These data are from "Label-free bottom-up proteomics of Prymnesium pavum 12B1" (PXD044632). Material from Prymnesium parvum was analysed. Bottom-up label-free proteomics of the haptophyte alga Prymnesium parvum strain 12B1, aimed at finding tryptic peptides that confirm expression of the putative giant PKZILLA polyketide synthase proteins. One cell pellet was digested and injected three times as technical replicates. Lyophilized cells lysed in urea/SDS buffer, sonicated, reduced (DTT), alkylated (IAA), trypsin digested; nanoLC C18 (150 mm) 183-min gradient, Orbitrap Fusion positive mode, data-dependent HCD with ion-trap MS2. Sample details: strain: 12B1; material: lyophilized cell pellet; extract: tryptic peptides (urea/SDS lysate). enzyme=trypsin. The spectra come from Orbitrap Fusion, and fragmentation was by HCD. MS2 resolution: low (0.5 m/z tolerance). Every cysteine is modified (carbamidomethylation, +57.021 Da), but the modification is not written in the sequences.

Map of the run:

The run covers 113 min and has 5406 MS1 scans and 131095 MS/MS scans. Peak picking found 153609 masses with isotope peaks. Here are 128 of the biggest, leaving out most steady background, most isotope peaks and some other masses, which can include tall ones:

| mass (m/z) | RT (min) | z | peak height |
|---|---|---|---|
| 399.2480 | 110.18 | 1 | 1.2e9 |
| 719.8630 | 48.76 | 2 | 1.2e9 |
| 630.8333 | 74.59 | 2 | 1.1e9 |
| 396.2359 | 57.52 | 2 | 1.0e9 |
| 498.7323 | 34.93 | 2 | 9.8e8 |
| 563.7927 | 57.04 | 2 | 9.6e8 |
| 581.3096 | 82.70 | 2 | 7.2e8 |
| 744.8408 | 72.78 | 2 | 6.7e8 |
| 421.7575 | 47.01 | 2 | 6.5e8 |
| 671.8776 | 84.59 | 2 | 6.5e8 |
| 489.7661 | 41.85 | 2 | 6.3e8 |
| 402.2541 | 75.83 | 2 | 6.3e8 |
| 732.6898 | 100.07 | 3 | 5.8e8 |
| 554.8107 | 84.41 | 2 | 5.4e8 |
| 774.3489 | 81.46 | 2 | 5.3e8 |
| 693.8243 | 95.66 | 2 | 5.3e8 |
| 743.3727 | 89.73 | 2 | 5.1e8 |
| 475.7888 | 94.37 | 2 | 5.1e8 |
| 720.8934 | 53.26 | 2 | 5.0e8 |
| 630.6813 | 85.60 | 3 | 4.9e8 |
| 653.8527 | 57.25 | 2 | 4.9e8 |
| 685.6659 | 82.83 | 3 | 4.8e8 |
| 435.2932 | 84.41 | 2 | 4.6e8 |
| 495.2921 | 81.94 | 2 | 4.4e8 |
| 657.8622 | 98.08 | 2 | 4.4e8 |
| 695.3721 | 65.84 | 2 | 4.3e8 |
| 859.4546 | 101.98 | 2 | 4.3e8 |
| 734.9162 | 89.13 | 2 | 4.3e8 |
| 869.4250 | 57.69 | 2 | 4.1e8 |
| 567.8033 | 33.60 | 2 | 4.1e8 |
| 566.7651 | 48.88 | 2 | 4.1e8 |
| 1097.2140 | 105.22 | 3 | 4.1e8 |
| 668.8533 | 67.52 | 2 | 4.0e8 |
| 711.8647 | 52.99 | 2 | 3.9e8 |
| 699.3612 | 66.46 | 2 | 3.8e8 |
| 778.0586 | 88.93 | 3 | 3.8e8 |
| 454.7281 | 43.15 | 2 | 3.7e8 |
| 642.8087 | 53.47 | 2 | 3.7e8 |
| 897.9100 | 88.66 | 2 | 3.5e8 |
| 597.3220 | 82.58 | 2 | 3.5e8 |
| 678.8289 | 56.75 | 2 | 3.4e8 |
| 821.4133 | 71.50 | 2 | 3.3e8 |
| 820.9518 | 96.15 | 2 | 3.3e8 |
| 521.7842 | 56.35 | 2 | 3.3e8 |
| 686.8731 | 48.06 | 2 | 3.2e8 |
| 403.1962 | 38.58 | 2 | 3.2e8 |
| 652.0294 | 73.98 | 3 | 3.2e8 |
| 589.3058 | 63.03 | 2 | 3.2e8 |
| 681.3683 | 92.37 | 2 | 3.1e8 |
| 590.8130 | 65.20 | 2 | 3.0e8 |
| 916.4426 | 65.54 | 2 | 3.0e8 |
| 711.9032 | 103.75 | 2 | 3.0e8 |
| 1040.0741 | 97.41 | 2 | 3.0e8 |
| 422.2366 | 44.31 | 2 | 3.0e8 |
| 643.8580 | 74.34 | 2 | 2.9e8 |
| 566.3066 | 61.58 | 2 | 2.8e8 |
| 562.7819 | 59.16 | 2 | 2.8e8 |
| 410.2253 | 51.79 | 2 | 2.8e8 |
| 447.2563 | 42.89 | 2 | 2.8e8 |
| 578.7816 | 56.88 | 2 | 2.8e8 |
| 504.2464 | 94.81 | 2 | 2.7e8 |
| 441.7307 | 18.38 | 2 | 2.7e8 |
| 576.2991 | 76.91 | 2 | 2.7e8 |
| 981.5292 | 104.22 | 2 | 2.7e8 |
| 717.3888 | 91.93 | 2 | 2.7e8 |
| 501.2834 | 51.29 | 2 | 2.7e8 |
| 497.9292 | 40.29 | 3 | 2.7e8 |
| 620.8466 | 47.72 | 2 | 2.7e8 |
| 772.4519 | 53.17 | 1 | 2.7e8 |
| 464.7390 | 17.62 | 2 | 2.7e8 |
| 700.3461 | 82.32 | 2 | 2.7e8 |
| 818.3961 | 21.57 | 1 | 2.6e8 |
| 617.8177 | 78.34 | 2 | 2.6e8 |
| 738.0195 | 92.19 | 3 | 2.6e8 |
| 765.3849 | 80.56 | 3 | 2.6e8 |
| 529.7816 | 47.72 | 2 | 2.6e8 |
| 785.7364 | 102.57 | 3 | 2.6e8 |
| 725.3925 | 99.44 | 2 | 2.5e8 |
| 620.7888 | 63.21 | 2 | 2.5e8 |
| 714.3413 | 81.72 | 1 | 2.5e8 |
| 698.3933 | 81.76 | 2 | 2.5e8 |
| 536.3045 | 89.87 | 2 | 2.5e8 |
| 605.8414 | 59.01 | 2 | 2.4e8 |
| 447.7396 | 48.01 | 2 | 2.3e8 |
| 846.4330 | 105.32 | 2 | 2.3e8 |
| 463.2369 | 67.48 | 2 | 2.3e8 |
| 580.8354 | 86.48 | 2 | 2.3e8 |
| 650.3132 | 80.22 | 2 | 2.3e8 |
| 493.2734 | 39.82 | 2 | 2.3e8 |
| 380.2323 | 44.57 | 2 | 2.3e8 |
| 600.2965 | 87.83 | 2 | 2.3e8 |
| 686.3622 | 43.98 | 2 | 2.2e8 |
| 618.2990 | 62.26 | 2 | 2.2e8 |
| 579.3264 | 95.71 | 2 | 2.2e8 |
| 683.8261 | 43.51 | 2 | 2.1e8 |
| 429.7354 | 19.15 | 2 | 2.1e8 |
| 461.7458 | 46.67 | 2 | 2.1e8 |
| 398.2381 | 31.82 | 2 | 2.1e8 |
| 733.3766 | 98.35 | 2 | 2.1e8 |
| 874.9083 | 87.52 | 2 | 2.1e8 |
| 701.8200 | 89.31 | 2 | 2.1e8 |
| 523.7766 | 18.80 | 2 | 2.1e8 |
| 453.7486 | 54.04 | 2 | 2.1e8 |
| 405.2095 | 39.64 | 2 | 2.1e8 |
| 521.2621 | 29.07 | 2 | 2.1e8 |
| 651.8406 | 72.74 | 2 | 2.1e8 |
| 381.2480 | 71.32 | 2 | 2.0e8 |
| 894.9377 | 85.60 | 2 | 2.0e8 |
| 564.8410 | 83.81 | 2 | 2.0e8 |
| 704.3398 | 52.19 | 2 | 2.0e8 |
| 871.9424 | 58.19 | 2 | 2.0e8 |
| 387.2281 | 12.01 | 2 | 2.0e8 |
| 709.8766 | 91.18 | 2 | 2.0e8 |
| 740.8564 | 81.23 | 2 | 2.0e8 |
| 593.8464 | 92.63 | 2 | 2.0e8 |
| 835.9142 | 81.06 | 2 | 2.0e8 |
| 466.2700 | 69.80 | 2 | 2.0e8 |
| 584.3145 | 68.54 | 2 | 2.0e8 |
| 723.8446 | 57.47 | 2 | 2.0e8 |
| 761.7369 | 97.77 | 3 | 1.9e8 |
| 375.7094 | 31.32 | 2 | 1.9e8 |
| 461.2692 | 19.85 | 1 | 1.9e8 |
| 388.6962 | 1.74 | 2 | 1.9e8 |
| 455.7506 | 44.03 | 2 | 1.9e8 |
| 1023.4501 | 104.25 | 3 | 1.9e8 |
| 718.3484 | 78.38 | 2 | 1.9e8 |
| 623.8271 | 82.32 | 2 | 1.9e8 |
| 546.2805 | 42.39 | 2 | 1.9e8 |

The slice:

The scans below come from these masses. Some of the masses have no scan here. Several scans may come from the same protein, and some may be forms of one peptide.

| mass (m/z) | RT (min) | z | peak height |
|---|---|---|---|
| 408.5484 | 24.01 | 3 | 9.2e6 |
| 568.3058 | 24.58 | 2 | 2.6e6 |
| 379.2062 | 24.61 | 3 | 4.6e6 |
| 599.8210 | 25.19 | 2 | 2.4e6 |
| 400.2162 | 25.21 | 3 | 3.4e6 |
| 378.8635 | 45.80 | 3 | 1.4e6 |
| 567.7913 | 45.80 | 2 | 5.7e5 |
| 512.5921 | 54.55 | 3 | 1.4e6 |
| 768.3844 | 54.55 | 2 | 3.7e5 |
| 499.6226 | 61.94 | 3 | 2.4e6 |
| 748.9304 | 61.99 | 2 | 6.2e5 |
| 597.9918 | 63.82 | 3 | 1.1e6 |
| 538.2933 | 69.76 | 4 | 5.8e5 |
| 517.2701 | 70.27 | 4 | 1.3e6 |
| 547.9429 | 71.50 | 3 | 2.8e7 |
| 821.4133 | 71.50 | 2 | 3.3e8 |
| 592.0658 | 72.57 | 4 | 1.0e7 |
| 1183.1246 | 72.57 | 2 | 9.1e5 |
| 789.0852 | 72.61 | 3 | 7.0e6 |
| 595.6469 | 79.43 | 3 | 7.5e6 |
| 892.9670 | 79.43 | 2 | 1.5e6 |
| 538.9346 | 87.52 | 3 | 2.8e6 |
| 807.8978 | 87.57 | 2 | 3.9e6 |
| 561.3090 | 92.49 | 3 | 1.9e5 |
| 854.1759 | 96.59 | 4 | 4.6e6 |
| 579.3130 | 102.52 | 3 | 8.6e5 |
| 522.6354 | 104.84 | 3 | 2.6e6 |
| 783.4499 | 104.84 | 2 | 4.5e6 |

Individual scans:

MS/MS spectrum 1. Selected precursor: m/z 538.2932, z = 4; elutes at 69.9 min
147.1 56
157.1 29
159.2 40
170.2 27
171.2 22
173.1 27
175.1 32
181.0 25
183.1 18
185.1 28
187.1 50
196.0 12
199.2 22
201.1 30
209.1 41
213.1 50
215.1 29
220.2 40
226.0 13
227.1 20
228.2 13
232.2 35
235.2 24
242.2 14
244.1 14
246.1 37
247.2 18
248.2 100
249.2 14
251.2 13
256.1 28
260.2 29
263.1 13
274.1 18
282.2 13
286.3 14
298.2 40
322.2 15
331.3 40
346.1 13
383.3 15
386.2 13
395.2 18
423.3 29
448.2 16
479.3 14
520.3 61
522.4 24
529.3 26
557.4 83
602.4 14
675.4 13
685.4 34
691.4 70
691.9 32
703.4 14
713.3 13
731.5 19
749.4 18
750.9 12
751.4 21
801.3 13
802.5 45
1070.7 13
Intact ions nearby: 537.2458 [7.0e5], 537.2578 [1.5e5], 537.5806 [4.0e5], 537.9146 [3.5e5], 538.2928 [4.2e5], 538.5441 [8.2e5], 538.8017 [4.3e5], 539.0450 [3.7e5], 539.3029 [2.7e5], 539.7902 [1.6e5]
Best hit: SCVTLAHPTLGTNLKPEALK
Match probability: 99%
Alternative assignments: -
Annotation: y1 at 147.1 | a2 at 220.2 | y2-18 at 242.2 | b2 at 248.2 | y2 at 260.2 | y3 at 331.3 | b4 at 448.2 | y5 at 557.4 | y6 at 685.4 | y13^2 at 691.4 | y10 at 1070.7

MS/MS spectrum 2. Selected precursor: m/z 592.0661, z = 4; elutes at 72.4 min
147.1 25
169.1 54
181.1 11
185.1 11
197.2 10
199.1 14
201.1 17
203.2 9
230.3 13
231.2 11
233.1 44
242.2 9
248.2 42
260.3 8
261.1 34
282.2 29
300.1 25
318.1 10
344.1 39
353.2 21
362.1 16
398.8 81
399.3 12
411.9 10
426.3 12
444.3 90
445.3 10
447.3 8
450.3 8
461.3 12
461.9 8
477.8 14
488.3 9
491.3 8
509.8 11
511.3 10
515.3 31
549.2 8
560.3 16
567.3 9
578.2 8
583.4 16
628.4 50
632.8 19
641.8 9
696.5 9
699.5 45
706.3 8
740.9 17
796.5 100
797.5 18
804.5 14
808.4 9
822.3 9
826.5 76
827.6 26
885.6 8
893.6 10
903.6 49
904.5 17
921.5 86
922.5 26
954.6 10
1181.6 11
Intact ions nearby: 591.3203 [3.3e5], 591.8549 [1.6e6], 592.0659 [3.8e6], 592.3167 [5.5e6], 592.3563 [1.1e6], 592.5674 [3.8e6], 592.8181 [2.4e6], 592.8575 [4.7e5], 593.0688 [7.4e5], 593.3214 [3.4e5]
Best hit: IFLHHSSVPYTESAPALAPVTK
Match probability: 99%
Alternative assignments: -
Annotation: y1 at 147.1 | a2 at 233.1 | y2 at 248.2 | b2 at 261.1 | y8^2 at 398.8 | b7^2 at 411.9 | y4-18 at 426.3 | y4 at 444.3 | y4 isotope at 445.3 | b8^2 at 461.3 | y10^2 at 477.8 | b9^2 at 509.8 | b4 at 511.3 | y5 at 515.3 | y6 at 628.4 | b11-18^2 at 632.8 | b11^2 at 641.8 | y7 at 699.5 | b12^2 at 706.3 | y8 at 796.5 | y8 isotope at 797.5 | b7-18 at 804.5 | b7 at 822.3 | b8-18 at 903.6 | b8-18 isotope at 904.5 | b8 at 921.5 | b8 isotope at 922.5 | y10 at 954.6 | b10 at 1181.6

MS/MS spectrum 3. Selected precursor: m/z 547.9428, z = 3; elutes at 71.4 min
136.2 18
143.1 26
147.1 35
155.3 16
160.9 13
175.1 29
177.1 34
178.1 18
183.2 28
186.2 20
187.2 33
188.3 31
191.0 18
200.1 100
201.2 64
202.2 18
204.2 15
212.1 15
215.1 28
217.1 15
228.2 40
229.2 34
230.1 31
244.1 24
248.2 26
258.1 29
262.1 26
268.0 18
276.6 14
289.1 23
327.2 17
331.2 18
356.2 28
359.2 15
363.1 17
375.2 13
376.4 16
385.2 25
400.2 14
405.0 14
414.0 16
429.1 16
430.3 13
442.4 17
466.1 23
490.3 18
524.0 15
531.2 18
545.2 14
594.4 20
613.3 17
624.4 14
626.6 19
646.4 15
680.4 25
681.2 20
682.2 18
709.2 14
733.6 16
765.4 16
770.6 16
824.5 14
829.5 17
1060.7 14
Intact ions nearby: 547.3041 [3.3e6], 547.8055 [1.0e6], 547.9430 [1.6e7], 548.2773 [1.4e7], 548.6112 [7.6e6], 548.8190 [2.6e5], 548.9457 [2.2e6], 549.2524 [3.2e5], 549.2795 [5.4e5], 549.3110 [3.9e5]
Best hit: NIQTQSSGFGTFVQK
Match probability: 90%
Alternative assignments: -
Annotation: y1 at 147.1 | a2 at 200.1 | b2 at 228.2 | y2-17 at 258.1 | b3 at 356.2 | y7^2 at 414.0 | y8^2 at 442.4

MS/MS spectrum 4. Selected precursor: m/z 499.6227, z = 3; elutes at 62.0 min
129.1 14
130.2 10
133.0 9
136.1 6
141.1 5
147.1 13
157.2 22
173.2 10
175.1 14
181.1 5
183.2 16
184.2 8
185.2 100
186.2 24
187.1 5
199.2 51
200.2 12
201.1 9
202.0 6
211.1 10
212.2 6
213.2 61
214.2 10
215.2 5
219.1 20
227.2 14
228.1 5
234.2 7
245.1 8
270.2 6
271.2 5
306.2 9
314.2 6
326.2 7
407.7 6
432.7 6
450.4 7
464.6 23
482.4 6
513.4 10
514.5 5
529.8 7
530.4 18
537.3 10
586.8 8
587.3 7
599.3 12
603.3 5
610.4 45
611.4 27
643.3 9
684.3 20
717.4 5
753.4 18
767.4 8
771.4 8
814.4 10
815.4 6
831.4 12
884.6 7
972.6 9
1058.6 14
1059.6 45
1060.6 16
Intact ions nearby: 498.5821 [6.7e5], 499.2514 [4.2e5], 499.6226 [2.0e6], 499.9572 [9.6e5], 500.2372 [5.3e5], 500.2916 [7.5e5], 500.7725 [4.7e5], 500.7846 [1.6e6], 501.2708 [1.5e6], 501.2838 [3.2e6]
Best hit: LVLISSNCPPLRK
Match probability: 99%
Alternative assignments: -
Annotation: y1-18 at 129.1 | y1 at 147.1 | a2 at 185.2 | b2 at 213.2 | b3 at 326.2 | y4 at 513.4 | y9^2 at 529.8 | y10^2 at 586.8 | y5 at 610.4 | y11^2 at 643.3 | y6-17 at 753.4 | y7 at 884.6 | y9 at 1058.6

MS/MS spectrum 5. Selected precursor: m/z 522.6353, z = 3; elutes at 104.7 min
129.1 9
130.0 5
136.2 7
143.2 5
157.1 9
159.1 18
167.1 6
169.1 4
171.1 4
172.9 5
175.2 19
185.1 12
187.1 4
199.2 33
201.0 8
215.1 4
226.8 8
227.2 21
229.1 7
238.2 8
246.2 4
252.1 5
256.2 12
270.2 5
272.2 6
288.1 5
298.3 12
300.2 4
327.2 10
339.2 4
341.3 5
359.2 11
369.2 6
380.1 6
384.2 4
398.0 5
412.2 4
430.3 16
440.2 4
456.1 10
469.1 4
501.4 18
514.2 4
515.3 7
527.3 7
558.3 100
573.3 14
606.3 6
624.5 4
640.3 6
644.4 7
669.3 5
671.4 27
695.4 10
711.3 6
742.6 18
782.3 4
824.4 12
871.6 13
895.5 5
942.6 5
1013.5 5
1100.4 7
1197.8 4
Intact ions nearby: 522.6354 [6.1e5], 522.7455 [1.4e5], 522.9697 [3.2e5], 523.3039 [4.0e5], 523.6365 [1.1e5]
Best hit: LIAAPSAAEALGAALAR
Match probability: 99%
Alternative assignments: -
Annotation: y1-18 at 157.1 | y1 at 175.2 | b4^2 at 185.1 | a2 at 199.2 | b2 at 227.2 | y2-17 at 229.1 | y2 at 246.2 | a3 at 270.2 | b3 at 298.3 | y3 at 359.2 | b4 at 369.2 | y4-18 at 412.2 | y4 at 430.3 | y5 at 501.4 | y6 at 558.3 | b7-18 at 606.3 | b7 at 624.5 | y7 at 671.4 | b8 at 695.4 | y8 at 742.6 | b9 at 824.4 | y9 at 871.6 | b10 at 895.5 | y10 at 942.6 | y11 at 1013.5 | y13 at 1197.8

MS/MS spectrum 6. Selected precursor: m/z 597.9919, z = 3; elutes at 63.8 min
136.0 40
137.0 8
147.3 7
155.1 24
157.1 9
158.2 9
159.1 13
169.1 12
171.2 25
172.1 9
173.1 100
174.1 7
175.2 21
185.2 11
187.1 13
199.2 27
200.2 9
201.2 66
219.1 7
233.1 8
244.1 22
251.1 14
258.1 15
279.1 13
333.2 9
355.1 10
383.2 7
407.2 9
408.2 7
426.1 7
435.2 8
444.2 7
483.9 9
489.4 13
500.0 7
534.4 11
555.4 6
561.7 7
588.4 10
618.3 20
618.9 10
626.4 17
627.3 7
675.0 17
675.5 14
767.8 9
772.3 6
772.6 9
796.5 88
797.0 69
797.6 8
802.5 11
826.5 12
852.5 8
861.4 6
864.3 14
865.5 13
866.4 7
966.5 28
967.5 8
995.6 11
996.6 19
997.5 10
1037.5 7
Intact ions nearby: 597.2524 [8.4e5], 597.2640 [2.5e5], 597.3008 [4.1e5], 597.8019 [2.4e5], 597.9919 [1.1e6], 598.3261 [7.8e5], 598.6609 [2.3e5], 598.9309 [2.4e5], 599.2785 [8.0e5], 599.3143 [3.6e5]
Best hit: AEGGEILRPPPSVGVGTR
Match probability: 99%
Alternative assignments: -
Annotation: y1-18 at 157.1 | y1-17 or b4^2 at 158.2 | a2 at 173.1 | y1 at 175.2 | b2 at 201.2 | b3 or y2-18 at 258.1 | y3 at 333.2 | y9^2 at 435.2 | b5 at 444.2 | y10^2 at 483.9 | y5 at 489.4 | y11^2 at 561.7 | y6 at 588.4 | y12^2 at 618.3 | y13^2 at 675.0 | y7 at 675.5 | y8 at 772.6 | y16^2 at 796.5 | b8 at 826.5 | y10 at 966.5 | y10 isotope at 967.5

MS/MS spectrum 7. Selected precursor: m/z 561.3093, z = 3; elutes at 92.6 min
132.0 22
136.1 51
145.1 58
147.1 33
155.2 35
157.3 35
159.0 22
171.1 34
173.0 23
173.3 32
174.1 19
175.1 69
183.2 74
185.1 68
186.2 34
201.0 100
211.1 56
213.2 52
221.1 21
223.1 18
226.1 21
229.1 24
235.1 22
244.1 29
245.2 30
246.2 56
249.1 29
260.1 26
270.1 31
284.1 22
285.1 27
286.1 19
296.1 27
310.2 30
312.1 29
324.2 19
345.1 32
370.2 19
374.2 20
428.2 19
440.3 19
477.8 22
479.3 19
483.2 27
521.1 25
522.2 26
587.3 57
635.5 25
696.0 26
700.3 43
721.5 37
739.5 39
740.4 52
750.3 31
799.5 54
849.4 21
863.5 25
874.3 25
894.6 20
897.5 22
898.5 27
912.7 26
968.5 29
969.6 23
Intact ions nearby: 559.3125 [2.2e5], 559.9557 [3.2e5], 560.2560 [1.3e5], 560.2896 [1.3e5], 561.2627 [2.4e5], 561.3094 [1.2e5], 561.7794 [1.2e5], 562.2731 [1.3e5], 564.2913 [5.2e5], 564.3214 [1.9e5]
Best hit: EAISTVLASAGTVIGHR
Match probability: 90%
Alternative assignments: -
Annotation: a2 at 173.0 | y1 at 175.1 | y3^2 at 185.1 | b2 at 201.0 | b3-18 at 296.1 | y2 at 312.1 | y7^2 at 370.2 | y7 at 739.5 | y9 at 897.5 | y10 at 968.5 | y10 isotope at 969.6

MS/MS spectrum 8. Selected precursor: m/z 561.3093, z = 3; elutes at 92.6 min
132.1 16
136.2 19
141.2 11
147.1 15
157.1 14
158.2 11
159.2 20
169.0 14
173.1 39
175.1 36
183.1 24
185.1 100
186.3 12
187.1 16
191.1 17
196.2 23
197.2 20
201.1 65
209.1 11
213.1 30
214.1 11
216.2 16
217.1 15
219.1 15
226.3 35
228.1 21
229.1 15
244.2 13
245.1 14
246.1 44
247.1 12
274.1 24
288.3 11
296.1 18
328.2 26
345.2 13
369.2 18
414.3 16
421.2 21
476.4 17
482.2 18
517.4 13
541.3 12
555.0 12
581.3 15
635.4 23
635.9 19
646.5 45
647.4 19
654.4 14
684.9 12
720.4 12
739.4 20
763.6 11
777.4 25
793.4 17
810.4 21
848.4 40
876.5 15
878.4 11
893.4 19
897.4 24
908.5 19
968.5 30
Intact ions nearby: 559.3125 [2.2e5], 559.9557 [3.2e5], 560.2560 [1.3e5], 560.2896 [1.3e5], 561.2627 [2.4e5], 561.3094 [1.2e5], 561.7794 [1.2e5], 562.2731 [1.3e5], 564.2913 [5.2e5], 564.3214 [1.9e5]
The same precursor as scan 7 and at about the same time. Shared peaks include scan 7's b2, y1, y3^2, y7, y9 and y10.
Best hit: EAISTVLASAGTVIGHR
Match probability: 99%
Alternative assignments: -
Annotation: y1-18 at 157.1 | a2 at 173.1 | y1 at 175.1 | b2-18 at 183.1 | y3^2 at 185.1 | b2 at 201.1 | y3 at 369.2 | y4 at 482.2 | y11^2 at 541.3 | y5 at 581.3 | y14^2 at 684.9 | y7 at 739.4 | y8 at 810.4 | y9 at 897.4 | y10 at 968.5

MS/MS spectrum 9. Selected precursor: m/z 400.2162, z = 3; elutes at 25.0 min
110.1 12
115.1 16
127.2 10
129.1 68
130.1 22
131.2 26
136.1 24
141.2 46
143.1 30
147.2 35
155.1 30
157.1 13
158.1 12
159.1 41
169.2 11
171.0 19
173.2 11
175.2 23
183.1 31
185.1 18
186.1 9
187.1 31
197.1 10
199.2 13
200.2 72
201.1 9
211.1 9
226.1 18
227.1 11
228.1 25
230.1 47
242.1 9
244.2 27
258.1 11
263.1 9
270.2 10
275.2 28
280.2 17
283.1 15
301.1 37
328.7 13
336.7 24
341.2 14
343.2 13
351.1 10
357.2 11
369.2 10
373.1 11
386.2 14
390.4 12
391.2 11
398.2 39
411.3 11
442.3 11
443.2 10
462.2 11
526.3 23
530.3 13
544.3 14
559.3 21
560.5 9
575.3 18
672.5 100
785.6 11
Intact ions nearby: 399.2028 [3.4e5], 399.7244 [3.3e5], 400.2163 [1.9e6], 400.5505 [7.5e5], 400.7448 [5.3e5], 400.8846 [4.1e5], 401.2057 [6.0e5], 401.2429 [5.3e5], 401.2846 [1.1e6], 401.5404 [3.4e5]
Best hit: ADNIIPGQDKK
Match probability: 99%
Alternative assignments: -
Annotation: y1-18 at 129.1 | y1 at 147.2 | a2 at 159.1 | b2 at 187.1 | y2 at 275.2 | b3-18 at 283.1 | b3 at 301.1 | y6^2 at 336.7 | b7^2 at 341.2 | a4 at 386.2 | y3 at 390.4 | y5 at 575.3 | y6 at 672.5 | y7 at 785.6

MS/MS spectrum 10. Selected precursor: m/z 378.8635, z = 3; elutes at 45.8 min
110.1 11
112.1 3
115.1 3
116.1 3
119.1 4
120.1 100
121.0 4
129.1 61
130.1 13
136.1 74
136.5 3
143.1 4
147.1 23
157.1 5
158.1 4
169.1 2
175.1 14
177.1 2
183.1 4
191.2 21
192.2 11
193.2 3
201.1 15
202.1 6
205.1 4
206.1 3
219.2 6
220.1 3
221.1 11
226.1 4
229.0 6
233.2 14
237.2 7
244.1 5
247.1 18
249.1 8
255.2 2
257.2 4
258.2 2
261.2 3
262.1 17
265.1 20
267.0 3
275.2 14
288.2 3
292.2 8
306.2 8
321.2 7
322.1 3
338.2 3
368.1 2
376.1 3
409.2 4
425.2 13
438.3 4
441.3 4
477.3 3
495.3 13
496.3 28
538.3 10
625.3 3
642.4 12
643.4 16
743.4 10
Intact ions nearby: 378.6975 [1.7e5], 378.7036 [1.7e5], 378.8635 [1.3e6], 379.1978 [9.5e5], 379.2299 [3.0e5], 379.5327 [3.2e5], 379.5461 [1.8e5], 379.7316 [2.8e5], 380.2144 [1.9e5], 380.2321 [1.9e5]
Best hit: VEYTFGYKK
Match probability: 95%
Alternative assignments: -
Annotation: immonium F at 120.1 | y1-18 at 129.1 | immonium Y at 136.1 | y1 at 147.1 | a2 at 201.1 | b4^2 at 247.1 | y2 at 275.2 | y3 at 438.3 | y4 at 495.3 | y5 at 642.4 | y6 at 743.4

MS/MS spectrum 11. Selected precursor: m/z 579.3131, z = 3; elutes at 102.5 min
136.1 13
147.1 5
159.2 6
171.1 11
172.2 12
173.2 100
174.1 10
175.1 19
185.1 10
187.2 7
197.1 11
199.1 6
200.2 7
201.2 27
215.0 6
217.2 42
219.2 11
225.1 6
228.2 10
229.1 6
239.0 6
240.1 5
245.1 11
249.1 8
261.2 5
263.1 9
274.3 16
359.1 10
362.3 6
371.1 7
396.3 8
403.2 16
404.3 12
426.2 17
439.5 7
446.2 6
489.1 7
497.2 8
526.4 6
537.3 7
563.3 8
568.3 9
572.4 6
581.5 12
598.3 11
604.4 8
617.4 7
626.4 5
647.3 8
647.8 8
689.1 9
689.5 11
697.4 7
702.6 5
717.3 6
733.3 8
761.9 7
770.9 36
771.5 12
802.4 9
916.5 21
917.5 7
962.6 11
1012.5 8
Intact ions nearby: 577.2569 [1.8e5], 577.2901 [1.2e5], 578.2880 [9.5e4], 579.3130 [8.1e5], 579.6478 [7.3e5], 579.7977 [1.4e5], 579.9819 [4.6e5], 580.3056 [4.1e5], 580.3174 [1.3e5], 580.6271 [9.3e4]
Best hit: LALAGADLSRRDQHGR
Match probability: 50%
Alternative assignments: -
Annotation: y1 at 175.1 | b2 at 185.1 | y2-17 at 215.0 | y4^2 or b6^2 at 249.1 | b5 at 426.2

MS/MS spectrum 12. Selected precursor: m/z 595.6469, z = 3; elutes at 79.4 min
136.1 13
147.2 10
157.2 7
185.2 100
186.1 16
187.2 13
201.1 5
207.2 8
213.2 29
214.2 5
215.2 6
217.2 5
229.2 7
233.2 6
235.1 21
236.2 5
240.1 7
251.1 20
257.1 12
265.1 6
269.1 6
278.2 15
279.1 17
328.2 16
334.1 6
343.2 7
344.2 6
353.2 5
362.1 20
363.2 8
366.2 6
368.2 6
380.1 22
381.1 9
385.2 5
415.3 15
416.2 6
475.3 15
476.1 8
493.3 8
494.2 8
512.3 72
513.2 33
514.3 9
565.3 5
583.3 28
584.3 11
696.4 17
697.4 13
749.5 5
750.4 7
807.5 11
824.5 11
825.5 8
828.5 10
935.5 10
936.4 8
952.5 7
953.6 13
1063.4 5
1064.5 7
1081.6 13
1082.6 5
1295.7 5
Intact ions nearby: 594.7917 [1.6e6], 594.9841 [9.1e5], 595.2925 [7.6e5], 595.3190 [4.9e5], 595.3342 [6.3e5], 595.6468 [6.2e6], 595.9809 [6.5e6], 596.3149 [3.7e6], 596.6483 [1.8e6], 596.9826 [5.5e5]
Best hit: VLDYTLQQQLAPHMK
Match probability: 99%
Alternative assignments: -
Annotation: immonium Y at 136.1 | y1 at 147.2 | a2 at 185.2 | b2 at 213.2 | y2 at 278.2 | b3 at 328.2 | y3 at 415.3 | y4-18 at 494.2 | y4 at 512.3 | y5-18 at 565.3 | y5 at 583.3 | y5 isotope at 584.3 | y6 at 696.4 | y7 at 824.5 | y8-17 at 935.5 | y8 at 952.5

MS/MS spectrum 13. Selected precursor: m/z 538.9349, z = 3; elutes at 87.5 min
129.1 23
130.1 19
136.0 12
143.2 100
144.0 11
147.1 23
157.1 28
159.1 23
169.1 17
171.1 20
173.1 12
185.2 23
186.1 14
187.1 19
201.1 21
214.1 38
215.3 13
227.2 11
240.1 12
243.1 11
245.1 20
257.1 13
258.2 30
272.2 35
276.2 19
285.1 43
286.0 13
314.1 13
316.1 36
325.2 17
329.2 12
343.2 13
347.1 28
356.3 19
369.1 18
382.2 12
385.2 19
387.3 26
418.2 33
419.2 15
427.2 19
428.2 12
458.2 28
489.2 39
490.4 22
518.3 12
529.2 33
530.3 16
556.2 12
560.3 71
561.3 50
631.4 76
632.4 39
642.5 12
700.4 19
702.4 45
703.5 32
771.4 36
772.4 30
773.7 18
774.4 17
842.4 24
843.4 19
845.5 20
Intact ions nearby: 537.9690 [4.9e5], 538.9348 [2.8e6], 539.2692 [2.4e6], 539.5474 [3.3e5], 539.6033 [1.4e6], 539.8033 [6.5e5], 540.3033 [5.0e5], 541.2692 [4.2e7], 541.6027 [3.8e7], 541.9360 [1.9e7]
Best hit: AADEAALEAAAAAAAAEK
Match probability: 99%
Alternative assignments: -
Annotation: b2 at 143.2 | y1 at 147.1 | b3-18 at 240.1 | y5^2 at 245.1 | b3 at 258.2 | y2 at 276.2 | y3-18 at 329.2 | y3 at 347.1 | b4-18 at 369.1 | b4 or y9^2 at 387.3 | y4 at 418.2 | b5 at 458.2 | y5 at 489.2 | b6 at 529.2 | b6 isotope at 530.3 | y6 at 560.3 | y7 at 631.4 | y7 isotope at 632.4 | y8 at 702.4 | b8 at 771.4 | b9 at 842.4

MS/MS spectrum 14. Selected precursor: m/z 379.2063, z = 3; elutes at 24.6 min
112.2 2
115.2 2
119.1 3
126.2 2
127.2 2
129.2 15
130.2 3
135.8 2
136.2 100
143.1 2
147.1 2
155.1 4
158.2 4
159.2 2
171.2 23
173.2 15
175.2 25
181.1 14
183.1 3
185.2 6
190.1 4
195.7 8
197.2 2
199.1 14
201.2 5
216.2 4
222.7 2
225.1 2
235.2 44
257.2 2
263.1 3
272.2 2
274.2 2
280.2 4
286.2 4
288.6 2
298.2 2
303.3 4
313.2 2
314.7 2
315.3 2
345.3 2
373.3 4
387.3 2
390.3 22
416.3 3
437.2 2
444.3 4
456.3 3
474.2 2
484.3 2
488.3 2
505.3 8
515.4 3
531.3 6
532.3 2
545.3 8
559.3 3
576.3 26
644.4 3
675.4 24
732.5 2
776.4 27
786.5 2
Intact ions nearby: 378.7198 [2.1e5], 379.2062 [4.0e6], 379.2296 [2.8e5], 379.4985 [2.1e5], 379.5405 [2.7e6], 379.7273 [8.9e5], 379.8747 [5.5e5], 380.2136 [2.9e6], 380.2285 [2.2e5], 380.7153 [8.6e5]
Best hit: YVPTVADSKR
Match probability: 99%
Alternative assignments: -
Annotation: immonium Y at 136.2 | y1-17 at 158.2 | y1 at 175.2 | y3^2 at 195.7 | a2 at 235.2 | b2 at 263.1 | y2 at 303.3 | y3 at 390.3 | y4 at 505.3 | y5-17 at 559.3 | y5 at 576.3 | y6 at 675.4 | y7 at 776.4

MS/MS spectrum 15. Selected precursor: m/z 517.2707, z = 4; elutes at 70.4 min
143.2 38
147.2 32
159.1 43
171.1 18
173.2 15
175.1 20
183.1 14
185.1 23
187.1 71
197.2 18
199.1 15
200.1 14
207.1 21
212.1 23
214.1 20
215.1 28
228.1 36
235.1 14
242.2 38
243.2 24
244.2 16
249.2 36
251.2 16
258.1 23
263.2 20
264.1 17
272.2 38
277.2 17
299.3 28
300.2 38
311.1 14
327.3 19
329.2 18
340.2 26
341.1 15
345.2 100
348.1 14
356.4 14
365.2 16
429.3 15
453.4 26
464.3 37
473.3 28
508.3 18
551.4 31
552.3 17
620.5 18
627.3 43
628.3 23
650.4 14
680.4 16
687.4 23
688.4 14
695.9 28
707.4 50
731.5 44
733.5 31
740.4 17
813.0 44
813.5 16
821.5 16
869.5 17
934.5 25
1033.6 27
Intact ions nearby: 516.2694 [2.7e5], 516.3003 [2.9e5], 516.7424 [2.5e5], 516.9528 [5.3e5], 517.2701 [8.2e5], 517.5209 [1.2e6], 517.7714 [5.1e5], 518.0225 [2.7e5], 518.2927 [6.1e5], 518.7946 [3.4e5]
Best hit: AAGELYAYGHSNVLFKPTK
Match probability: 99%
Alternative assignments: -
Annotation: b2 at 143.2 | y1 at 147.2 | y3^2 at 173.2 | b4-18 at 311.1 | y3-18 at 327.3 | b4 at 329.2 | y3 at 345.2 | y12^3 at 464.3 | y4 at 473.3 | b10-18^2 or y9-18^2 at 508.3 | y5 at 620.5 | y12^2 at 695.9 | y13^2 at 731.5 | y6 at 733.5 | y14^2 at 813.0 | y15^2 at 869.5 | y9 at 1033.6

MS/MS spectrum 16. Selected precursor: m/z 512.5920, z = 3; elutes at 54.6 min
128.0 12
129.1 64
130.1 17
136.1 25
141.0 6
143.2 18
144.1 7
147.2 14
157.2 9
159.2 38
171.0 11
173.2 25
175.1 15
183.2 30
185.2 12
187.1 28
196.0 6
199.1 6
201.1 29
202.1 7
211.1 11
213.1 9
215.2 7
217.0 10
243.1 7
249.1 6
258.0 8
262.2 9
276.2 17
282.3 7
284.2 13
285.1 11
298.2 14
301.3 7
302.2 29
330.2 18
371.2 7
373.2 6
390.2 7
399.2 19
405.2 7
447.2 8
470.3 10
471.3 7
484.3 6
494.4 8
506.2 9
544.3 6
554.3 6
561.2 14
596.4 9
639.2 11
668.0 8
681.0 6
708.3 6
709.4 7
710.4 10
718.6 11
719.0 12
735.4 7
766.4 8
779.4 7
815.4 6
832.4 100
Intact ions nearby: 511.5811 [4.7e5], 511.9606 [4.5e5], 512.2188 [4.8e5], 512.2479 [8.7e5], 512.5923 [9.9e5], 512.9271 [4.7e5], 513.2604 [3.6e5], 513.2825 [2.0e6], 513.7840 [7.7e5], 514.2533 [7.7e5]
Best hit: VSLEFKPTDENTR
Match probability: 99%
Alternative assignments: -
Annotation: y1-18 at 157.2 | a2 at 159.2 | y1 at 175.1 | b2 at 187.1 | y2 at 276.2 | b3-18 at 282.3 | y3-17 at 373.2 | y3 at 390.2 | y9^2 at 554.3 | y12^2 at 719.0 | y6 at 735.4 | y7 at 832.4

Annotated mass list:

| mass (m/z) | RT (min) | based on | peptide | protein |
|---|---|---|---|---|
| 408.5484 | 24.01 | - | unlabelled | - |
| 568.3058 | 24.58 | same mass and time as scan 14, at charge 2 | YVPTVADSKR | inositol-3-phosphate synthase (A0AB34JEP3) |
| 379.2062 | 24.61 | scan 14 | YVPTVADSKR | inositol-3-phosphate synthase (A0AB34JEP3) |
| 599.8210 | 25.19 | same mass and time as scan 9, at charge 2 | ADNIIPGQDKK | inositol-3-phosphate synthase (A0AB34JEP3) |
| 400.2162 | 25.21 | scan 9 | ADNIIPGQDKK | inositol-3-phosphate synthase (A0AB34JEP3) |
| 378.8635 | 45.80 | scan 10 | VEYTFGYKK | Uncharacterized protein (A0AB34IJH0) |
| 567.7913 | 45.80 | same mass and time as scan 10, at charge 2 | VEYTFGYKK | Uncharacterized protein (A0AB34IJH0) |
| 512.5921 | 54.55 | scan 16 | VSLEFKPTDENTR | Ribokinase (A0AB34IJ21) |
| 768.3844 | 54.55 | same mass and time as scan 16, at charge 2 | VSLEFKPTDENTR | Ribokinase (A0AB34IJ21) |
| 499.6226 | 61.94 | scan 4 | LVLISSNCPPLRK | Ribosomal protein eL8/eL30/eS12/Gadd45 domain-containing protein (A0AB34IT12) |
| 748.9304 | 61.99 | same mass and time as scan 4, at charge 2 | LVLISSNCPPLRK | Ribosomal protein eL8/eL30/eS12/Gadd45 domain-containing protein (A0AB34IT12) |
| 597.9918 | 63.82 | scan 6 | AEGGEILRPPPSVGVGTR | Ubiquinol oxidase (A0AB34K6T3) |
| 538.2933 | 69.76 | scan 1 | SCVTLAHPTLGTNLKPEALK | GB1/RHD3-type G domain-containing protein (A0AB34JFR9) |
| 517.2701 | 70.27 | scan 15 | AAGELYAYGHSNVLFKPTK | Uncharacterized protein (A0AB34IJH0) |
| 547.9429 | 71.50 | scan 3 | NIQTQSSGFGTFVQK | Uncharacterized protein (A0AB34JIK0) |
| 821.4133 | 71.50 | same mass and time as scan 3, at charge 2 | NIQTQSSGFGTFVQK | Uncharacterized protein (A0AB34JIK0) |
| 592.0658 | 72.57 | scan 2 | IFLHHSSVPYTESAPALAPVTK | Uncharacterized protein (A0AB34IJH0) |
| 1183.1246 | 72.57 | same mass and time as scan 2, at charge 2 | IFLHHSSVPYTESAPALAPVTK | Uncharacterized protein (A0AB34IJH0) |
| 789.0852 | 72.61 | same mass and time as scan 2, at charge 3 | IFLHHSSVPYTESAPALAPVTK | Uncharacterized protein (A0AB34IJH0) |
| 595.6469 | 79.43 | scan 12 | VLDYTLQQQLAPHMK | inositol-3-phosphate synthase (A0AB34JEP3) |
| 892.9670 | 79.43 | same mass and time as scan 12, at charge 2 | VLDYTLQQQLAPHMK | inositol-3-phosphate synthase (A0AB34JEP3) |
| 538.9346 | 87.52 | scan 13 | AADEAALEAAAAAAAAEK | Uncharacterized protein (A0AB34JNS2) |
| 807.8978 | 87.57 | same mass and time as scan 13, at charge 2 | AADEAALEAAAAAAAAEK | Uncharacterized protein (A0AB34JNS2) |
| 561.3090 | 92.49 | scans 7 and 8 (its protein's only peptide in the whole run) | EAISTVLASAGTVIGHR | Reticulon-like protein (A0AB34JKR9) (rests on one peptide) |
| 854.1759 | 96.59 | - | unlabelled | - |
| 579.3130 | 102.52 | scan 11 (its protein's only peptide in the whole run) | LALAGADLSRRDQHGR (only a guess) | Uncharacterized protein (A0AB34J481), if the peptide is right (rests on one peptide) |
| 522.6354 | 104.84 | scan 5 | LIAAPSAAEALGAALAR | Uncharacterized protein (A0AB34JNS2) |
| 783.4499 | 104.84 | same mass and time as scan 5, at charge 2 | LIAAPSAAEALGAALAR | Uncharacterized protein (A0AB34JNS2) |

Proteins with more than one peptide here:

- Scans 2, 10 and 15: 3 peptides of Uncharacterized protein (AB1Y20_011558, A0AB34IJH0). These scans cover residues 196-204, 432-450 and 543-564 of its 720 residues.
- Scans 5 and 13: 2 peptides of Uncharacterized protein (AB1Y20_018625, A0AB34JNS2). These scans cover residues 164-180 and 521-538 of its 734 residues.
- Scans 9, 12 and 14: 3 peptides of inositol-3-phosphate synthase (AB1Y20_023734, A0AB34JEP3). These scans cover residues 389-403, 425-435 and 620-629 of its 763 residues.